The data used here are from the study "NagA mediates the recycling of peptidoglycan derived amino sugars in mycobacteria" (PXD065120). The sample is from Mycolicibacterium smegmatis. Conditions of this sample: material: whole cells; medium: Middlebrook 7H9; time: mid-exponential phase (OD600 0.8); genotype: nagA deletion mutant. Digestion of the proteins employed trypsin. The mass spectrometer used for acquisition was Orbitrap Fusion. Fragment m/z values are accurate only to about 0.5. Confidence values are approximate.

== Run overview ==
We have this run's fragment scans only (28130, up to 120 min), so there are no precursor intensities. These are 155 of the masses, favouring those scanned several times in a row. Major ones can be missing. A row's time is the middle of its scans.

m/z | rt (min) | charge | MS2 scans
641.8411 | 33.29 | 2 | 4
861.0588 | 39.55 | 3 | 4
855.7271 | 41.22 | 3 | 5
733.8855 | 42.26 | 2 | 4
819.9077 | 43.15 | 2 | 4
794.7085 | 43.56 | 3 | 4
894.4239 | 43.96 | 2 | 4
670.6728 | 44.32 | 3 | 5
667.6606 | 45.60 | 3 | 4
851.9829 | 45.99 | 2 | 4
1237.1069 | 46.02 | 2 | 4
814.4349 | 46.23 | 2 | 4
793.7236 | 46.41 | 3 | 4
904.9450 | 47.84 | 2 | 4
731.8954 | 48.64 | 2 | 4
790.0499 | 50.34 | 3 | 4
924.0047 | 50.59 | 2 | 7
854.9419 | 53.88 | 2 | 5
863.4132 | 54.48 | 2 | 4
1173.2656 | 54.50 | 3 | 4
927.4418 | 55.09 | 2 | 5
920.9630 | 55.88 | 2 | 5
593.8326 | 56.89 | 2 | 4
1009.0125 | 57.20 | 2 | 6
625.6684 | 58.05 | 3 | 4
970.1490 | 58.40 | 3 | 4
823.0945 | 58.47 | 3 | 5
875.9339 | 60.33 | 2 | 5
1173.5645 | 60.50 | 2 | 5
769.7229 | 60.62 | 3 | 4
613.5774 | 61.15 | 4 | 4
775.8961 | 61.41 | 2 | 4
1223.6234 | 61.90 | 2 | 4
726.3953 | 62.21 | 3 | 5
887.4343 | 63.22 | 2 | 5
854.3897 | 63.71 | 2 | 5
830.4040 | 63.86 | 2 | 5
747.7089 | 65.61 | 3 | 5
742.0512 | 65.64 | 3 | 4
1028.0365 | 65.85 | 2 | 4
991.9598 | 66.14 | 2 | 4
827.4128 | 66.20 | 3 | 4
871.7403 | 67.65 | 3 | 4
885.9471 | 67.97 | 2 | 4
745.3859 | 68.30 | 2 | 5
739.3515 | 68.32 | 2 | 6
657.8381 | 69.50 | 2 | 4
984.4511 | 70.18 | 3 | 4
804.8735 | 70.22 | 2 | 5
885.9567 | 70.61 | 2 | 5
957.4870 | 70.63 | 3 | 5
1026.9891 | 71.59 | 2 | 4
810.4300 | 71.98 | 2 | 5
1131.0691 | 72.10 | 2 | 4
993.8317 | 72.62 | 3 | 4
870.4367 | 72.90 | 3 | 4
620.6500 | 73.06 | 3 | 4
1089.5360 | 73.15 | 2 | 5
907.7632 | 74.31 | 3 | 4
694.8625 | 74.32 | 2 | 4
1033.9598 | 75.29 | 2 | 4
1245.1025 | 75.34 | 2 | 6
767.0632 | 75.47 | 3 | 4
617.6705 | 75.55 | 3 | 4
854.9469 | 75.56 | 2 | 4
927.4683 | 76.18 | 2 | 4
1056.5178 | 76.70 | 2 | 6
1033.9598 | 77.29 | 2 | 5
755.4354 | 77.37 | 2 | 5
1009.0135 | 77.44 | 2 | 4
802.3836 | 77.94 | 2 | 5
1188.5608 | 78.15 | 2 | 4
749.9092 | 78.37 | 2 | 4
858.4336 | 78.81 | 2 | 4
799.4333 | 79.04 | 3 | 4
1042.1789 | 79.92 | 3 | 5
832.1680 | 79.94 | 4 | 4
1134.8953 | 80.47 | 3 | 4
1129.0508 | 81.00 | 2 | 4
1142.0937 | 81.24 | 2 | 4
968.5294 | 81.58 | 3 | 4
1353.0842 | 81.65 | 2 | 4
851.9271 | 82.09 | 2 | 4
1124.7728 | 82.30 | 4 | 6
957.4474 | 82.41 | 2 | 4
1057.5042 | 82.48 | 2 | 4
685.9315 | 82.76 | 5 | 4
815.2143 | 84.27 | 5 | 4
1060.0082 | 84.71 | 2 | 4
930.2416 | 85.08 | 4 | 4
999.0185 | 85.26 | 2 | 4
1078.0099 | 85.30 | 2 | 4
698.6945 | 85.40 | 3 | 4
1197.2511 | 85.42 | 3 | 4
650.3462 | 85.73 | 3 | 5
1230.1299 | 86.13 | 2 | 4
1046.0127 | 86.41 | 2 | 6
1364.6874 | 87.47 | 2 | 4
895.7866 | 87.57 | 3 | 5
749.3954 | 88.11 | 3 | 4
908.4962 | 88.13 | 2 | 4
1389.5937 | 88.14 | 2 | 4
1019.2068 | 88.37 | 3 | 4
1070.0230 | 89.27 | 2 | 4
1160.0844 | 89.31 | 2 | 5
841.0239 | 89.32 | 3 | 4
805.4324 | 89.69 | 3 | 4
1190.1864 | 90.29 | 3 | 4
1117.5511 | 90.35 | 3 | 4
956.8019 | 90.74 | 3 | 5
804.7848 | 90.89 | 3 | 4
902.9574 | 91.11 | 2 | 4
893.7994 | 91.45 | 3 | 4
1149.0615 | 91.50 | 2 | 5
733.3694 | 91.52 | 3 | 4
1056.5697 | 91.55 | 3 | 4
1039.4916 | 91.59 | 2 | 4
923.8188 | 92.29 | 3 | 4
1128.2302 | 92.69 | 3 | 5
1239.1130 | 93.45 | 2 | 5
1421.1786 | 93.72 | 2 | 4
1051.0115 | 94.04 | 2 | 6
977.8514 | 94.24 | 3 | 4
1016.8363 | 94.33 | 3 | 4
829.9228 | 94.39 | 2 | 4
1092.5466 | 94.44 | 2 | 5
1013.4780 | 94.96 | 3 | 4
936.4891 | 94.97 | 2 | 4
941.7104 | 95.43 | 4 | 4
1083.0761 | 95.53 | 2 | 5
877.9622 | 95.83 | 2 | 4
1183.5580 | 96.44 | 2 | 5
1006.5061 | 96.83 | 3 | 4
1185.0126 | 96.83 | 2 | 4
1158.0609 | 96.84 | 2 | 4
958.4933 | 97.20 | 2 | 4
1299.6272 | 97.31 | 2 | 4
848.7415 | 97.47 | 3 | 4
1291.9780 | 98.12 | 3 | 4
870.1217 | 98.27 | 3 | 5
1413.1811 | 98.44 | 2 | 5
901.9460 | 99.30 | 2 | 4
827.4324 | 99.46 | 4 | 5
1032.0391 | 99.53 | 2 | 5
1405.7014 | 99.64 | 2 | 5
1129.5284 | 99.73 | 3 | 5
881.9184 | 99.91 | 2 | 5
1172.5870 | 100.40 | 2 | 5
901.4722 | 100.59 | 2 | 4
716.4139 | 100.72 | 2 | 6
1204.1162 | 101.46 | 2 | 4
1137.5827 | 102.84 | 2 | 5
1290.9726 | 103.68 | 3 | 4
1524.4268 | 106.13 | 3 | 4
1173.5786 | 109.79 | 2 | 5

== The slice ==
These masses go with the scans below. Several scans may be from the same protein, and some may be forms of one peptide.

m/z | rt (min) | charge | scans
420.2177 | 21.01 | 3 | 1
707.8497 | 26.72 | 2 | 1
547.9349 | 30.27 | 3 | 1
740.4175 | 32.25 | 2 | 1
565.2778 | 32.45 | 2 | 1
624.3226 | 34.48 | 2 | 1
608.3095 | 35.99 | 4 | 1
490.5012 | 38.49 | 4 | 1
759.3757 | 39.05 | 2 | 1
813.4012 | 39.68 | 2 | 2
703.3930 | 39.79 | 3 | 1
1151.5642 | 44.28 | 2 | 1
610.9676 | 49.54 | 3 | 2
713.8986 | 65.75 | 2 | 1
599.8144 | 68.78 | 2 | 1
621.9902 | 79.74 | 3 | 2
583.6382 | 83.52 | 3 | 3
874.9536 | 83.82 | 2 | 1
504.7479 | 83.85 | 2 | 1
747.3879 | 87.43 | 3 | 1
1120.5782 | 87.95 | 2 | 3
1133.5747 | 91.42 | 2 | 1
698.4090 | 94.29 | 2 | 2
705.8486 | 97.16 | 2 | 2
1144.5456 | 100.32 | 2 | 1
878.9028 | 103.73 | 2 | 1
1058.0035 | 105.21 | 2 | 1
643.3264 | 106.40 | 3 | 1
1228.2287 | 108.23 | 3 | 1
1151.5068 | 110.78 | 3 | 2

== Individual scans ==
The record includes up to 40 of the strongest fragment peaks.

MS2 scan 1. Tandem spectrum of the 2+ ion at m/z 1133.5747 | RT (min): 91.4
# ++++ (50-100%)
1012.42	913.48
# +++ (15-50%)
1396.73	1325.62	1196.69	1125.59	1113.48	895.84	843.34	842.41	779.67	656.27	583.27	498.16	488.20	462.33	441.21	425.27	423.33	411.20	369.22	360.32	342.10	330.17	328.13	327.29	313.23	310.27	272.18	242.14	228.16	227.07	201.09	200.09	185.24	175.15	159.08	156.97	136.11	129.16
Potential peptides: {"ASNSVGLGALAEALVAGEGHTEGR": 0.99}
Fragment assignments: {"159.08": "b2", "175.15": "y1", "342.10": "b4-H2O", "360.32": "b4", "441.21": "b5-H2O", "462.33": "y4", "488.20": "a6", "498.16": "b6-H2O", "656.27": "y6", "842.41": "y8", "843.34": "y8 iso1", "913.48": "y9", "1012.42": "y10", "1125.59": "y11", "1196.69": "y12", "1325.62": "y13", "1396.73": "y14"}

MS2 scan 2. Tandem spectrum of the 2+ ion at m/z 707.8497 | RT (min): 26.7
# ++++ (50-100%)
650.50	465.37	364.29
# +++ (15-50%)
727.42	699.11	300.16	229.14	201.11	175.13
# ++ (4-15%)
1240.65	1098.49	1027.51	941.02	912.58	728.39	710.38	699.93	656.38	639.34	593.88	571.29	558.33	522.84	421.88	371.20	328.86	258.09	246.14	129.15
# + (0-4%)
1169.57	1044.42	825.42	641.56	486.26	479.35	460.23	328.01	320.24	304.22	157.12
Potential peptides: {"DLAADSDAPVRER": 0.99}
Fragment assignments: {"157.12": "y1-H2O", "175.13": "y1", "201.11": "a2", "229.14": "b2", "300.16": "b3", "304.22": "y2", "364.29": "y6^2", "371.20": "b4", "421.88": "y7^2", "460.23": "y3", "465.37": "y8^2", "486.26": "b5", "522.84": "y9^2", "558.33": "y10^2", "593.88": "y11^2", "639.34": "y5-NH3", "650.50": "y12^2", "656.38": "y5", "699.11": "prec-H2O^2", "710.38": "y6-NH3", "727.42": "y6", "728.39": "y6 iso1", "825.42": "y7-NH3", "912.58": "y8-NH3", "1027.51": "y9-NH3", "1044.42": "y9", "1098.49": "y10-NH3", "1169.57": "y11-NH3", "1240.65": "b12"}

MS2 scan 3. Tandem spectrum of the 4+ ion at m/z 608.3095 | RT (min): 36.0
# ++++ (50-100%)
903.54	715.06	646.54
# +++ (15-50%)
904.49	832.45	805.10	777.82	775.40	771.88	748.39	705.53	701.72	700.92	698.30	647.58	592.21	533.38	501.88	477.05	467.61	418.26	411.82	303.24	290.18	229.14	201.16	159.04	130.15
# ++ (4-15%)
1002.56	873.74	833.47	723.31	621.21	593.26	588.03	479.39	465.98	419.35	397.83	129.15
Potential peptides: {"VEDKNVHIGPSDHVAWLDDRK": 0.99}
Fragment assignments: {"129.15": "y1-H2O", "130.15": "y1-NH3", "159.04": "imm. W", "201.16": "a2", "229.14": "b2", "303.24": "y2", "411.82": "b7^2", "418.26": "y3", "477.05": "b13^3", "501.88": "y8^2", "533.38": "y4", "646.54": "b12^2", "715.06": "b13^2", "748.39": "y13^2", "777.82": "y20^3", "805.10": "y14^2", "832.45": "y6", "833.47": "y6 iso1", "873.74": "y15^2", "903.54": "y7", "904.49": "y7 iso1", "1002.56": "y8"}

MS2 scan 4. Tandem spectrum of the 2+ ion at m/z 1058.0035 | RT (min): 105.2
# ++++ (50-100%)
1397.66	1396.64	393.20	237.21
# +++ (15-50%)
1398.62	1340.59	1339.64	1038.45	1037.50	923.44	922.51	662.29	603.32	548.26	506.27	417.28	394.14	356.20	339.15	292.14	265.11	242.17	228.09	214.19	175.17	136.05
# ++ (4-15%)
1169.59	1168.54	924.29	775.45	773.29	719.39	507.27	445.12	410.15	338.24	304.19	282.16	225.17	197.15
Potential peptides: {"TYQLNVGGNMDFLNMLER": 0.99}
Fragment assignments: {"136.05": "imm. Y", "175.17": "y1", "237.21": "a2", "265.11": "b2", "304.19": "y2", "393.20": "b3", "394.14": "b3 iso1", "417.28": "y3", "506.27": "b4", "548.26": "y4", "603.32": "b5-NH3", "662.29": "y5", "719.39": "b6", "775.45": "y6", "922.51": "y7", "923.44": "y7 iso1", "1037.50": "y8", "1038.45": "y8 iso1", "1168.54": "y9", "1339.64": "y11", "1340.59": "b12", "1396.64": "y12"}

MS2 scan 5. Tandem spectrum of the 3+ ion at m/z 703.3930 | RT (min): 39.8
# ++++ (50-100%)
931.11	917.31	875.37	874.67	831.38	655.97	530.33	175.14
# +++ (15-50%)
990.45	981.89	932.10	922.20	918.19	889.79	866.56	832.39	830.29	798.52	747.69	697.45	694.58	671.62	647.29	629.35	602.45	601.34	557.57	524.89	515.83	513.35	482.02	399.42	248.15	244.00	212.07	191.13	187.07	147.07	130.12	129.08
Potential peptides: {"WALRGLTQVAAAELAPDGIR": 0.40}
Fragment assignments: {"175.14": "y1", "513.35": "b9^2", "557.57": "y5", "647.29": "y13-H2O^2 or y13-NH3^2", "655.97": "y13^2", "798.52": "b7"}

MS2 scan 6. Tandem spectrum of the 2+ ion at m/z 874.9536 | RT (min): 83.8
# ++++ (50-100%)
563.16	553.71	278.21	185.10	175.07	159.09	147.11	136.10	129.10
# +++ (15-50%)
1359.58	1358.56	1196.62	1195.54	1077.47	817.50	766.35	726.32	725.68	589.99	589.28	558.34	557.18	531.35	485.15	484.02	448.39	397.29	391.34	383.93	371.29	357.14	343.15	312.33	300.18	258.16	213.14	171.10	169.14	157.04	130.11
Potential peptides: {"DRGIGGPIEAASAYLMK": 0.99}
Fragment assignments: {"129.10": "y1-H2O", "136.10": "imm. Y", "147.11": "y1", "278.21": "y2", "383.93": "b8^2", "391.34": "y3", "448.39": "b9^2", "484.02": "b10^2", "766.35": "b8", "817.50": "y16^2", "1195.54": "b13", "1196.62": "b13 iso1", "1358.56": "b14"}

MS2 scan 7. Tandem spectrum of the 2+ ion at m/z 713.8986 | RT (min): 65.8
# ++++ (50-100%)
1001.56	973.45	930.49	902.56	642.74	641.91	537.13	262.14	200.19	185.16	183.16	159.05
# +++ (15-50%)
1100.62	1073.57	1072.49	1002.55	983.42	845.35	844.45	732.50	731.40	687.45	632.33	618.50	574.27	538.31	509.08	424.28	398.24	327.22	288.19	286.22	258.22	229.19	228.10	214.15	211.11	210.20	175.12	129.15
Potential peptides: {"LAAAVANELAADGLK": 0.90}
Fragment assignments: {"129.15": "y1-H2O", "185.16": "b2", "228.10": "a3", "327.22": "b4", "574.27": "y6", "687.45": "y7", "930.49": "y9", "1001.56": "y10", "1002.55": "y10 iso1", "1100.62": "y11"}

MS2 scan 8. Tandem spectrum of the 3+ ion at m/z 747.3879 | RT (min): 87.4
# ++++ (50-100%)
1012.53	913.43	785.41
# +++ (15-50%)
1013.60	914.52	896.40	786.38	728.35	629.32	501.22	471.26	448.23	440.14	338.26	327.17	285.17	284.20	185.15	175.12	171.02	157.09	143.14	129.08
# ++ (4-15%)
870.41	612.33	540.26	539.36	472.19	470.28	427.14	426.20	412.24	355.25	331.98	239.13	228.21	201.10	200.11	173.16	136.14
Potential peptides: {"VAIVGVGNC(+57.02)ASSLVQGVQYYR": 0.99}
Fragment assignments: {"136.14": "imm. Y", "143.14": "a2", "157.09": "y1-H2O", "171.02": "b2", "175.12": "y1", "284.20": "b3", "338.26": "y2", "355.25": "a4", "471.26": "b10^2", "501.22": "y3", "539.36": "b6", "612.33": "y4-NH3", "629.32": "y4", "728.35": "y5", "785.41": "y6", "786.38": "y6 iso1", "870.41": "b9", "896.40": "y7-NH3", "913.43": "y7", "914.52": "y7 iso1", "1012.53": "y8", "1013.60": "y8 iso1"}

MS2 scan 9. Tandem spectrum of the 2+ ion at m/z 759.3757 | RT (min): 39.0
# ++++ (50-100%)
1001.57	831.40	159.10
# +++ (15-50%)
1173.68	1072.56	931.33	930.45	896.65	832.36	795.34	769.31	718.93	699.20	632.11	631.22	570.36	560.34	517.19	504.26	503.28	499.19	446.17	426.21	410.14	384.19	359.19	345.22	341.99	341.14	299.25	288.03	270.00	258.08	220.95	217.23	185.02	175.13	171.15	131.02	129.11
Potential peptides: {"SAADTAAVAEAGGGLEK": 0.99}
Fragment assignments: {"129.11": "y1-H2O", "131.02": "a2", "159.10": "b2", "258.08": "y2-H2O", "345.22": "b4", "446.17": "b5 or y4", "499.19": "b6-H2O", "503.28": "y5", "517.19": "b6", "560.34": "y6", "570.36": "b7-H2O", "631.22": "y7", "831.40": "y9", "832.36": "y9 iso1", "930.45": "y10", "931.33": "y10 iso1", "1001.57": "y11", "1072.56": "y12", "1173.68": "y13"}

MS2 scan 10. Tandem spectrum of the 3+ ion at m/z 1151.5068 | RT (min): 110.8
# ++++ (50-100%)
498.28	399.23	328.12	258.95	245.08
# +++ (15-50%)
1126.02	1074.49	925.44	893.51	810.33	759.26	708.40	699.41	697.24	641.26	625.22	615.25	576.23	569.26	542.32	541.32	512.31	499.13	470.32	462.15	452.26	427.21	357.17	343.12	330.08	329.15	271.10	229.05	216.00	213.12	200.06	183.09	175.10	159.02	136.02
Potential peptides: {"LVDALEDSDDVQDVYTNMDIPDDVAAQLDEE": 0.60}
Fragment assignments: {"136.02": "imm. Y", "200.06": "b4^2", "213.12": "b2", "328.12": "b3", "399.23": "b4", "512.31": "b5", "615.25": "y5-H2O", "641.26": "b6", "708.40": "b13^2"}

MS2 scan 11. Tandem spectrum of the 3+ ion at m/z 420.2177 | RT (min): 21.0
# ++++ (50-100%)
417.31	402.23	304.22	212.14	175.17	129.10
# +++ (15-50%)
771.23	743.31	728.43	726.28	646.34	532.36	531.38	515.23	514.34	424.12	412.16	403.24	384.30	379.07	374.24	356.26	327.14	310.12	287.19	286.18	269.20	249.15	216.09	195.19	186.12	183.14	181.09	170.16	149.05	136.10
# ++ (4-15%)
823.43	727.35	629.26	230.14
Potential peptides: {"KSSVPNDNIER": 0.99}
Fragment assignments: {"175.17": "y1", "216.09": "b2", "286.18": "b3-NH3 or y2-H2O", "304.22": "y2", "374.24": "a4", "384.30": "b4-H2O", "402.23": "b4", "403.24": "b4 iso1", "417.31": "y3", "514.34": "y4-NH3", "531.38": "y4", "532.36": "y4 iso1", "646.34": "y5", "728.43": "b7"}

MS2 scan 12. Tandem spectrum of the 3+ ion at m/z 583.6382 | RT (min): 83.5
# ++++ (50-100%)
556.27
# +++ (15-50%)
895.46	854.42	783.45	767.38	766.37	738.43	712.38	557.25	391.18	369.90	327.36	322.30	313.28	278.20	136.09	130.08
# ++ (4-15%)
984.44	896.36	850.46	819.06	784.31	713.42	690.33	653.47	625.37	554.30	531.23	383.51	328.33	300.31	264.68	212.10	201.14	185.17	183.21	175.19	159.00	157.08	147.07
Same neutral mass as scan 6, at another charge and at about the same time. Recurring here: scan 6's b8, y1, y2 and y3.
Potential peptides: {"DRGIGGPIEAASAYLMK": 0.99}
Fragment assignments: {"130.08": "y1-NH3", "136.09": "imm. Y", "147.07": "y1", "278.20": "y2", "313.28": "y5^2", "327.36": "b7^2", "391.18": "y3", "554.30": "y4", "556.27": "b6", "557.25": "b6 iso1", "625.37": "y5", "653.47": "b7", "712.38": "y6", "713.42": "y6 iso1", "766.37": "b8", "767.38": "b8 iso1", "783.45": "y7", "784.31": "y7 iso1", "854.42": "y8", "895.46": "b9", "896.36": "b9 iso1"}

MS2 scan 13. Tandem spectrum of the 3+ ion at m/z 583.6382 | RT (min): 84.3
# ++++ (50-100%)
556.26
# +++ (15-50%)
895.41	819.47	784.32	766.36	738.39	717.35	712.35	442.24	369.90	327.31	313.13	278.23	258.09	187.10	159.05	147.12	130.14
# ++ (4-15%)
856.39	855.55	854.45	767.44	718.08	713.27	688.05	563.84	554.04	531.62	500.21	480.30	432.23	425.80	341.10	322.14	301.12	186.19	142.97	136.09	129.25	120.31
Same precursor as scan 12. Shared peaks include scan 12's b7^2, b8, b9, y1, y2, y5^2, y6 and y8.
Potential peptides: {"DRGIGGPIEAASAYLMK": 0.99}
Fragment assignments: {"136.09": "imm. Y", "147.12": "y1", "278.23": "y2", "301.12": "a3", "313.13": "y5^2", "327.31": "b7^2", "442.24": "b4", "556.26": "b6", "712.35": "y6", "713.27": "y6 iso1", "766.36": "b8", "767.44": "b8 iso1", "854.45": "y8", "895.41": "b9"}

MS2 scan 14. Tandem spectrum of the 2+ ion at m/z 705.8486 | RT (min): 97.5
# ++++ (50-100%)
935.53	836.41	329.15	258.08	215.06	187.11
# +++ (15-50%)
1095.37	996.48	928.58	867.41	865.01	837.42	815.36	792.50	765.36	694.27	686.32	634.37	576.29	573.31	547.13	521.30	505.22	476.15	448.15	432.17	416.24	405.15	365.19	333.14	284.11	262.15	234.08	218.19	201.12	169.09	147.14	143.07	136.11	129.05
Potential peptides: {"DVNFVAAFDVDAK": 0.99}
Fragment assignments: {"129.05": "y1-H2O", "147.14": "y1", "187.11": "a2", "201.12": "y2-NH3", "215.06": "b2", "218.19": "y2", "329.15": "b3", "333.14": "y3", "432.17": "y4", "448.15": "a4", "476.15": "b4", "547.13": "y5", "694.27": "y6", "765.36": "y7", "836.41": "y8", "837.42": "y8 iso1", "935.53": "y9"}

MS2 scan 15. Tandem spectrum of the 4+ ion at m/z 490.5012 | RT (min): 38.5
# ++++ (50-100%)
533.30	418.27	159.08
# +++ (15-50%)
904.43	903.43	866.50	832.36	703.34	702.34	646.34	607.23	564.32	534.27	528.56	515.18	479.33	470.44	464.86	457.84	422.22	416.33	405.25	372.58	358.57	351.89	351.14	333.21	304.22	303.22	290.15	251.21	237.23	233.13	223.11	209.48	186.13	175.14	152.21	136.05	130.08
Against scan 3, this peptide measures about 471.23 Da lighter. The peaks in common include scan 3's y2, y3, y4, y6 and y7. Shifted by that mass, divided by the ion's charge: that scan's b13^2 to 479.33 (b9^2 here).
Potential peptides: {"NVHIGPSDHVAWLDDRK": 0.99}
Fragment assignments: {"130.08": "y1-NH3", "152.21": "y2^2", "159.08": "imm. W", "186.13": "a2", "233.13": "b4^2", "303.22": "y2", "333.21": "b3-H2O", "351.14": "b3", "418.27": "y3", "470.44": "b9-H2O^2 or b13-H2O^3", "479.33": "b9^2", "533.30": "y4", "534.27": "y4 iso1", "564.32": "b11^2", "646.34": "y5", "832.36": "y6", "903.43": "y7", "904.43": "y7 iso1"}

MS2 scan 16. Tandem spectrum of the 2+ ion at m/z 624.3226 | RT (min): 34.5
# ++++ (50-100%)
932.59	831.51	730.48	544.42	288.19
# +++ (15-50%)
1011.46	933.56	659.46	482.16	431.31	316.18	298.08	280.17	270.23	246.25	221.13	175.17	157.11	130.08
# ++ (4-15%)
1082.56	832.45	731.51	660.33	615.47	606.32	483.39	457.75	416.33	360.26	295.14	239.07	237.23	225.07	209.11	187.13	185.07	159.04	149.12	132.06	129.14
Potential peptides: {"EWTTADLAGKR": 0.99}
Fragment assignments: {"157.11": "y1-H2O", "159.04": "imm. W", "175.17": "y1", "288.19": "a2", "298.08": "b2-H2O", "316.18": "b2", "360.26": "y3", "416.33": "y8^2", "431.31": "y4", "544.42": "y5", "615.47": "prec-H2O^2", "659.46": "y6", "660.33": "y6 iso1", "730.48": "y7", "731.51": "y7 iso1", "831.51": "y8", "832.45": "y8 iso1", "932.59": "y9", "933.56": "y9 iso1"}

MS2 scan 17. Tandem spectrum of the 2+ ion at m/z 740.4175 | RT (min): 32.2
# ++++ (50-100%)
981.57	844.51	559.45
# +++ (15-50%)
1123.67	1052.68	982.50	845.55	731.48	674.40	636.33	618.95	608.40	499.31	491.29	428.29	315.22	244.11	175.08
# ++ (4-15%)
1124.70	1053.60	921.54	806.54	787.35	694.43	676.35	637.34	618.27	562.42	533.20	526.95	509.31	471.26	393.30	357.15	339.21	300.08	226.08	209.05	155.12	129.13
Potential peptides: {"KDLAAHGIDATVIR": 0.99}
Fragment assignments: {"175.08": "y1", "226.08": "b2-H2O", "244.11": "b2", "339.21": "b3-H2O", "357.15": "b3", "428.29": "b4", "491.29": "y9^2", "499.31": "b5", "526.95": "y10^2", "559.45": "y5", "562.42": "y11^2", "608.40": "a6", "618.27": "b6-H2O", "618.95": "y12^2", "636.33": "b6", "637.34": "b6 iso1", "674.40": "y6", "676.35": "b7-NH3 or y13^2", "731.48": "prec-H2O^2", "787.35": "y7", "806.54": "b8", "844.51": "y8", "845.55": "y8 iso1", "921.54": "b9", "981.57": "y9", "982.50": "y9 iso1", "1052.68": "y10", "1053.60": "y10 iso1", "1123.67": "y11", "1124.70": "y11 iso1"}

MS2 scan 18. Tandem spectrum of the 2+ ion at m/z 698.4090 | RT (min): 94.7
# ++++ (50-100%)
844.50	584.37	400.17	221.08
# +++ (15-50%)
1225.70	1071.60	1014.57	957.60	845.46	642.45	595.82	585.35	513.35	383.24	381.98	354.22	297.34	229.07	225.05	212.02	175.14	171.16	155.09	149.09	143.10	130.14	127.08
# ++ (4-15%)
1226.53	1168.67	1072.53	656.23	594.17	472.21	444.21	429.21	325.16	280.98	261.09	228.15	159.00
Potential peptides: {"AVGPGGLFLALPGAR": 0.99}
Fragment assignments: {"143.10": "a2", "171.16": "b2", "175.14": "y1", "228.15": "b3", "229.07": "y2-NH3", "325.16": "b4", "354.22": "a5", "383.24": "y4-NH3", "400.17": "y4", "513.35": "y5", "584.37": "y6", "585.35": "y6 iso1", "844.50": "y8", "845.46": "y8 iso1", "957.60": "y9", "1014.57": "y10", "1071.60": "y11", "1072.53": "y11 iso1", "1168.67": "y12", "1225.70": "y13", "1226.53": "y13 iso1"}

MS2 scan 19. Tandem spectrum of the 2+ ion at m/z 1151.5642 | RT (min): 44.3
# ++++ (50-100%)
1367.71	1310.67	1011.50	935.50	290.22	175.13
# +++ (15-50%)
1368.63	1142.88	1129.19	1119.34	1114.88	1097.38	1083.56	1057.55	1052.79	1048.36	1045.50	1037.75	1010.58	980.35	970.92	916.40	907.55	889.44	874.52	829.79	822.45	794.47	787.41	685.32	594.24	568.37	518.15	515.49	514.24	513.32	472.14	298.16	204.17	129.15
Compared with scan 3, this peptide measures about 128.10 Da lighter. Shifted by that mass: that scan's y2 to 175.13 (y1 here), y3 to 290.22 (y2 here), y8 to 874.52 (y7 here).
Potential peptides: {"VEDKNVHIGPSDHVAWLDDR": 0.99}
Fragment assignments: {"175.13": "y1", "290.22": "y2", "472.14": "b4", "518.15": "y4", "568.37": "b5-H2O", "685.32": "b6", "794.47": "a7", "822.45": "b7", "874.52": "y7", "907.55": "a8", "916.40": "y16^2", "935.50": "b8", "980.35": "y17^2", "1011.50": "y8", "1037.75": "y18^2", "1142.88": "prec-H2O^2", "1310.67": "y11", "1367.71": "y12", "1368.63": "y12 iso1"}

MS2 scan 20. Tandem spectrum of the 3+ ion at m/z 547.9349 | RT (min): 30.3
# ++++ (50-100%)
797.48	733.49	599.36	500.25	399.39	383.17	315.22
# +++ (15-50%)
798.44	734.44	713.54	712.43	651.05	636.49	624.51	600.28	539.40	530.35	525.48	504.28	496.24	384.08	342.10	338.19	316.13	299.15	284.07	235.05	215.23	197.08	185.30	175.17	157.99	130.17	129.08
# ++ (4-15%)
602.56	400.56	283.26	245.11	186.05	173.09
Potential peptides: {"NADENTTVPGLM(+15.99)HVK": 0.90}
Fragment assignments: {"129.08": "y1-H2O", "157.99": "a2", "186.05": "b2", "284.07": "b3-NH3", "383.17": "y3", "384.08": "y3 iso1", "399.39": "y7^2", "500.25": "b10^2", "530.35": "y4", "797.48": "y7", "798.44": "y7 iso1"}

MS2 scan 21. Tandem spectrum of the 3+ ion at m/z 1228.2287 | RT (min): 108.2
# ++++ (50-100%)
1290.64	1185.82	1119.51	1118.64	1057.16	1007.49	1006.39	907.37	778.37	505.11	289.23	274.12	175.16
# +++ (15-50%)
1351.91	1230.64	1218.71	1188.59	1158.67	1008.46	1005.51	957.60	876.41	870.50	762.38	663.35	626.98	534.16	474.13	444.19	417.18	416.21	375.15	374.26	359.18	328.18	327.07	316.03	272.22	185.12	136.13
Potential peptides: {"GAGEEAGGADWQNITYEGYGPNGVAVLVEC(+57.02)LTDNR": 0.90}
Fragment assignments: {"136.13": "imm. Y", "175.16": "y1", "289.23": "y2", "444.19": "b5", "505.11": "y4", "778.37": "y6", "907.37": "y7", "1006.39": "y8", "1007.49": "y8 iso1", "1119.51": "y9 or b22^2", "1188.59": "b24-H2O^2", "1218.71": "y10"}

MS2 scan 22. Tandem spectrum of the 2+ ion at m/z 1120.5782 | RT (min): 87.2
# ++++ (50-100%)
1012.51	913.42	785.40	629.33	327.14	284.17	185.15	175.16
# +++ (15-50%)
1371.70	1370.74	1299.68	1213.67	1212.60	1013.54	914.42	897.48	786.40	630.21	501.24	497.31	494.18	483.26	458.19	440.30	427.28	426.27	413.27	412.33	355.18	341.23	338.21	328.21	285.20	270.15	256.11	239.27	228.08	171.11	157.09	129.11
Same neutral mass as scan 8, at another charge and at about the same time. The peaks in common include scan 8's b3, y1, y2, y3, y4, y6, y7 and y8.
Potential peptides: {"VAIVGVGNC(+57.02)ASSLVQGVQYYR": 0.99}
Fragment assignments: {"157.09": "y1-H2O", "171.11": "b2", "175.16": "y1", "256.11": "a3", "284.17": "b3", "338.21": "y2", "355.18": "a4", "412.33": "a5", "440.30": "b5", "483.26": "y3-H2O", "501.24": "y3", "629.33": "y4", "630.21": "y4 iso1", "785.40": "y6", "913.42": "y7", "914.42": "y7 iso1", "1012.51": "y8", "1013.54": "y8 iso1", "1212.60": "y10", "1299.68": "y11", "1370.74": "y12", "1371.70": "y12 iso1"}

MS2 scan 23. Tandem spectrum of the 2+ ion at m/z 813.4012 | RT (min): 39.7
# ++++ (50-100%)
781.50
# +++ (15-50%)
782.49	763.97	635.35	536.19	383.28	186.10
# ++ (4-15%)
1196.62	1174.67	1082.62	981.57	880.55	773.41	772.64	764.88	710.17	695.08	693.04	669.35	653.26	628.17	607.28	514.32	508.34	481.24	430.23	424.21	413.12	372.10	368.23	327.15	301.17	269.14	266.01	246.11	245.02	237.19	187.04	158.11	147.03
Compared with scan 20, the neutral mass is about 16.00 Da lighter. The peaks in common include that scan's b2 and y3. Moved by the same mass: that scan's y4 to 514.32, y7 to 781.50.
Potential peptides: {"NADENTTVPGLMHVK": 0.99}
Fragment assignments: {"147.03": "y1", "158.11": "a2", "186.10": "b2", "301.17": "b3", "383.28": "y3", "413.12": "b4-NH3", "430.23": "b4", "514.32": "y4", "628.17": "b6-NH3", "781.50": "y7", "782.49": "y7 iso1", "880.55": "y8", "981.57": "y9", "1082.62": "y10", "1196.62": "y11"}

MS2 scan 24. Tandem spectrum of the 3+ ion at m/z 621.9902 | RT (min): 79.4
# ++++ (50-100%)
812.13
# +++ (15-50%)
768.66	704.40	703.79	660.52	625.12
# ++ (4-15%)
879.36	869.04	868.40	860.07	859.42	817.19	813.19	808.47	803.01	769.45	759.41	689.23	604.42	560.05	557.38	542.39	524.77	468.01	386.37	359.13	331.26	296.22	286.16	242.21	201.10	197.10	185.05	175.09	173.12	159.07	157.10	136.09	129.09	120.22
Potential peptides: {"GALSESAAEILAEAGYRR": 0.99}
Fragment assignments: {"129.09": "b2", "136.09": "imm. Y", "175.09": "y1", "242.21": "b3", "331.26": "y2", "524.77": "y9^2", "557.38": "b12^2", "604.42": "y5-H2O", "625.12": "y11^2", "660.52": "y12^2", "703.79": "y13^2", "759.41": "y14-H2O^2", "768.66": "y14^2", "812.13": "y15^2", "868.40": "y16^2"}

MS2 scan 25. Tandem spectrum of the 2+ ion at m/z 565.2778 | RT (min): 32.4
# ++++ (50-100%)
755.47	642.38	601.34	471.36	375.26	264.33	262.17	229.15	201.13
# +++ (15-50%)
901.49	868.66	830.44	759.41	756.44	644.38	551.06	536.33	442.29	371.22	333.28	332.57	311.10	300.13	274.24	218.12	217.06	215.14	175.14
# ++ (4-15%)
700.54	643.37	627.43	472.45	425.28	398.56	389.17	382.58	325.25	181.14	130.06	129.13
Compared with scan 2, this peptide measures about 285.14 Da lighter. Shared peaks include that scan's b2, b3 and y1. Moved by the same mass: scan 2's y6 to 442.29 (y4 here), y9 to 759.41 (y7 here).
Potential peptides: {"DLAADSDAPVR": 0.99}
Fragment assignments: {"175.14": "y1", "201.13": "a2", "229.15": "b2", "274.24": "y2", "300.13": "b3", "371.22": "b4 or y3", "425.28": "y4-NH3", "442.29": "y4", "644.38": "y6", "759.41": "y7", "830.44": "y8", "901.49": "y9"}

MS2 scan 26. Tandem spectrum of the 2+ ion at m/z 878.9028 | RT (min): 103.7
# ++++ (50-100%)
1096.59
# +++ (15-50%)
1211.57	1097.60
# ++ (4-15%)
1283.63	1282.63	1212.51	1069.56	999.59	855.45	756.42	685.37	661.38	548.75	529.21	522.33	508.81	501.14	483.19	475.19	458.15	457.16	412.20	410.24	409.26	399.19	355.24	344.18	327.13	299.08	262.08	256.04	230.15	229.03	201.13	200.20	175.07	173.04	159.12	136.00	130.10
Potential peptides: {"N(+0.98)GGNMADPGSVAYLFSR": 0.90}
Fragment assignments: {"136.00": "imm. Y", "173.04": "b2", "175.07": "y1", "262.08": "y2", "327.13": "b4-NH3", "344.18": "b4", "409.26": "y3", "457.16": "b5-H2O", "458.15": "b5-NH3", "475.19": "b5", "522.33": "y4", "529.21": "b6-NH3", "548.75": "y10^2", "661.38": "b7", "685.37": "y5", "756.42": "y6", "855.45": "y7", "999.59": "y9", "1096.59": "y10", "1097.60": "y10 iso1", "1211.57": "y11", "1212.51": "y11 iso1", "1282.63": "y12", "1283.63": "y12 iso1"}

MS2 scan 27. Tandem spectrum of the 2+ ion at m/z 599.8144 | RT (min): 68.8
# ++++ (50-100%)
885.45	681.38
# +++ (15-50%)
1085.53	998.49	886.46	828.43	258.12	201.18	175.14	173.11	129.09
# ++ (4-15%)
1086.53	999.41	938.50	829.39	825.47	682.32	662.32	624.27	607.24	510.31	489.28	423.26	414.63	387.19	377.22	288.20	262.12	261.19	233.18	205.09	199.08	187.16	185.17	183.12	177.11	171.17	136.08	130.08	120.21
Potential peptides: {"LSLGFGNSTFR": 0.99}
Fragment assignments: {"120.21": "imm. F", "173.11": "a2", "175.14": "y1", "183.12": "b2-H2O", "201.18": "b2", "414.63": "y7^2", "423.26": "y3", "510.31": "y4", "607.24": "y5-NH3", "624.27": "y5", "681.38": "y6", "682.32": "y6 iso1", "828.43": "y7", "829.39": "y7 iso1", "885.45": "y8", "886.46": "y8 iso1", "998.49": "y9", "999.41": "y9 iso1", "1085.53": "y10", "1086.53": "y10 iso1"}

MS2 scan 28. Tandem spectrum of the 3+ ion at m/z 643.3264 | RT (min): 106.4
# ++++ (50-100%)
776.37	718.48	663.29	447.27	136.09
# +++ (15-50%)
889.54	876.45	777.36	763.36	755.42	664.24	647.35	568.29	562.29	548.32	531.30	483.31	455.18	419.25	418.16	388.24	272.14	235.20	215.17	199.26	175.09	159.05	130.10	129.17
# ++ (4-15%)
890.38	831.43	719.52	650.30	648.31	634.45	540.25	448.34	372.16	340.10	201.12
Potential peptides: {"YVEEELLYLLTDSNAR": 0.99}
Fragment assignments: {"136.09": "imm. Y", "175.09": "y1", "235.20": "a2", "447.27": "y4", "448.34": "y4 iso1", "562.29": "y5", "650.30": "b5", "663.29": "y6", "664.24": "y6 iso1", "763.36": "b6", "776.37": "y7", "777.36": "y7 iso1", "876.45": "b7", "889.54": "y8", "890.38": "y8 iso1"}

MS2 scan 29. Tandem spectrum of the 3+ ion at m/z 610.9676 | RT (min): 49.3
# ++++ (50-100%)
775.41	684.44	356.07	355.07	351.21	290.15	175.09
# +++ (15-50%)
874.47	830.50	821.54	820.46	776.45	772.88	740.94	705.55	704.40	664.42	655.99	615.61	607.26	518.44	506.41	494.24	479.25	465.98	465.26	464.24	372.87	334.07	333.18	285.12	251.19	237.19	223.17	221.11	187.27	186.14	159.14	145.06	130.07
Relative to scan 15, the neutral mass is about 128.09 Da lighter. The peaks in common include that scan's b3 and b9^2. Shifted by that mass: scan 15's y2 to 175.09 (y1 here), y3 to 290.15 (y2 here), y6 to 704.40 (y5 here), y7 to 775.41 (y6 here).
Potential peptides: {"NVHIGPSDHVAWLDDR": 0.99}
Fragment assignments: {"159.14": "imm. W", "175.09": "y1", "186.14": "a2", "290.15": "y2", "333.18": "b3-H2O", "351.21": "b3", "464.24": "b4", "479.25": "b9^2", "494.24": "y13^3", "506.41": "y8^2", "607.26": "y10^2", "655.99": "y11^2", "684.44": "y12^2", "704.40": "y5", "705.55": "y5 iso1", "740.94": "y13^2", "775.41": "y6", "776.45": "y6 iso1", "820.46": "b8", "874.47": "y7"}

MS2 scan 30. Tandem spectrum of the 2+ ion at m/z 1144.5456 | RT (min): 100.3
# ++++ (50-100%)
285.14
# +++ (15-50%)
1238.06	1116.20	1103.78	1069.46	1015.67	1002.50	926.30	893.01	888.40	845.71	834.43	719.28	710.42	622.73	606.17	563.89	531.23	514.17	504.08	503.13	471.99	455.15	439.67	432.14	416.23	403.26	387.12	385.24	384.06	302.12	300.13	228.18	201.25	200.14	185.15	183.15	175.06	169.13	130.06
Potential peptides: {"VQGVVFGQQYLMLDYDC(+57.02)PR": 0.90}
Fragment assignments: {"175.06": "y1", "200.14": "a2", "228.18": "b2", "285.14": "b3", "384.06": "b4", "432.14": "y3", "710.42": "y5", "1002.50": "y16^2", "1069.46": "y8"}

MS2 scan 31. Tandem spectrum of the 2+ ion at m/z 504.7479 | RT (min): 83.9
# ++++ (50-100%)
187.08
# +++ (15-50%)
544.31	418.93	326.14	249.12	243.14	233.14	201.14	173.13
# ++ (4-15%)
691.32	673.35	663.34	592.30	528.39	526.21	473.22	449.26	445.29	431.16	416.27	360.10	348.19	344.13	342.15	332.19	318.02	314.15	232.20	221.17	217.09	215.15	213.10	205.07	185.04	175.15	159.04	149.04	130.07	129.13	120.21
Potential peptides: {"AELETFIEG": 0.99}
Fragment assignments: {"120.21": "imm. F", "173.13": "a2", "187.08": "y2-H2O", "201.14": "b2", "205.07": "y2", "314.15": "b3", "318.02": "y3", "526.21": "b5-H2O", "544.31": "b5", "673.35": "b6-H2O", "691.32": "b6"}

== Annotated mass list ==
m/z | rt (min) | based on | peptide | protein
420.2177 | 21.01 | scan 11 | KSSVPNDNIER | MSMEG_2940
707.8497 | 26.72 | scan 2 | DLAADSDAPVRER | hisG
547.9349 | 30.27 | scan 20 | NADENTTVPGLM(+15.99)HVK | ino1
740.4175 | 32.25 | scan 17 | KDLAAHGIDATVIR | hisG
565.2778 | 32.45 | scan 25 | DLAADSDAPVR | hisG
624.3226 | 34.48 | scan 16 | EWTTADLAGKR | hisG
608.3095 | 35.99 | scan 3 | VEDKNVHIGPSDHVAWLDDRK | ino1
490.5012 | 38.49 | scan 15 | NVHIGPSDHVAWLDDRK | ino1
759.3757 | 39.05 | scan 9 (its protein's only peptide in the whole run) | SAADTAAVAEAGGGLEK | Alpha/beta hydrolase fold protein (I7GEY6) (rests on one peptide)
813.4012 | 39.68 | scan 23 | NADENTTVPGLMHVK | ino1
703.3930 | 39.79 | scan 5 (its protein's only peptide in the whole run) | WALRGLTQVAAAELAPDGIR (only a guess) | Short-chain dehydrogenase/reductase SDR (I7G8S4), if the peptide is right (rests on one peptide)
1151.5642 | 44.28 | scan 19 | VEDKNVHIGPSDHVAWLDDR | ino1
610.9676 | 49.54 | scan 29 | NVHIGPSDHVAWLDDR | ino1
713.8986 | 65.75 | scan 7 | LAAAVANELAADGLK | murF
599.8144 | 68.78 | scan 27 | LSLGFGNSTFR | hisG
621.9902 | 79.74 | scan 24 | GALSESAAEILAEAGYRR | hisG
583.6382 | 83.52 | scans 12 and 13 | DRGIGGPIEAASAYLMK | ino1
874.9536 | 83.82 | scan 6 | DRGIGGPIEAASAYLMK | ino1
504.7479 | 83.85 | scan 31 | AELETFIEG | ino1
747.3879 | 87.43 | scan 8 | VAIVGVGNC(+57.02)ASSLVQGVQYYR | ino1
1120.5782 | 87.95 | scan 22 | VAIVGVGNC(+57.02)ASSLVQGVQYYR | ino1
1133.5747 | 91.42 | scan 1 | ASNSVGLGALAEALVAGEGHTEGR | murF
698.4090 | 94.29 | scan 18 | AVGPGGLFLALPGAR | murF
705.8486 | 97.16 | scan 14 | DVNFVAAFDVDAK | ino1
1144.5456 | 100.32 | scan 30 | VQGVVFGQQYLMLDYDC(+57.02)PR | hisG
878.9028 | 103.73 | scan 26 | N(+0.98)GGNMADPGSVAYLFSR | MSMEG_2940
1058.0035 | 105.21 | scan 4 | TYQLNVGGNMDFLNMLER | ino1
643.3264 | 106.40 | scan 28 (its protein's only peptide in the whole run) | YVEEELLYLLTDSNAR | Medium chain acyl-CoA synthetase (A0QYK2) (rests on one peptide)
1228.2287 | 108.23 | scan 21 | GAGEEAGGADWQNITYEGYGPNGVAVLVEC(+57.02)LTDNR | MSMEG_2940
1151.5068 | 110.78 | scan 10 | LVDALEDSDDVQDVYTNMDIPDDVAAQLDEE (uncertain) | MSMEG_2940, if the peptide is right

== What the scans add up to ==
- Scans 1, 7 and 18: 3 peptides of UDP-N-acetylmuramoyl-tripeptide--D-alanyl-D-alanine ligase (murF, I7FPE5). These scans cover residues 40-54, 116-130 and 482-505 of its 509 residues.
- Scans 2, 16, 17, 24, 25, 27 and 30: 7 peptides of ATP phosphoribosyltransferase (hisG, A0QZX1). These scans cover residues 14-31, 74-97, 105-115, 126-139 and 207-225 of its 288 residues.
- Scans 3, 4, 6, 8, 12, 13, 14, 15, 19, 20, 22, 23, 29 and 31: 10 peptides of Inositol-3-phosphate synthase (ino1, A0R7G6). These scans cover residues 10-45, 53-65, 217-234, 260-280, 326-342 and 355-363 of its 363 residues.
- Scans 11, 21 and 26: 3 peptides of Probable transcriptional regulatory protein MSMEG_2940/MSMEI_2866 (MSMEG_2940, A0QWH1). These scans cover residues 58-68, 73-107 and 121-137 of its 251 residues. Scan 10 may belong here too.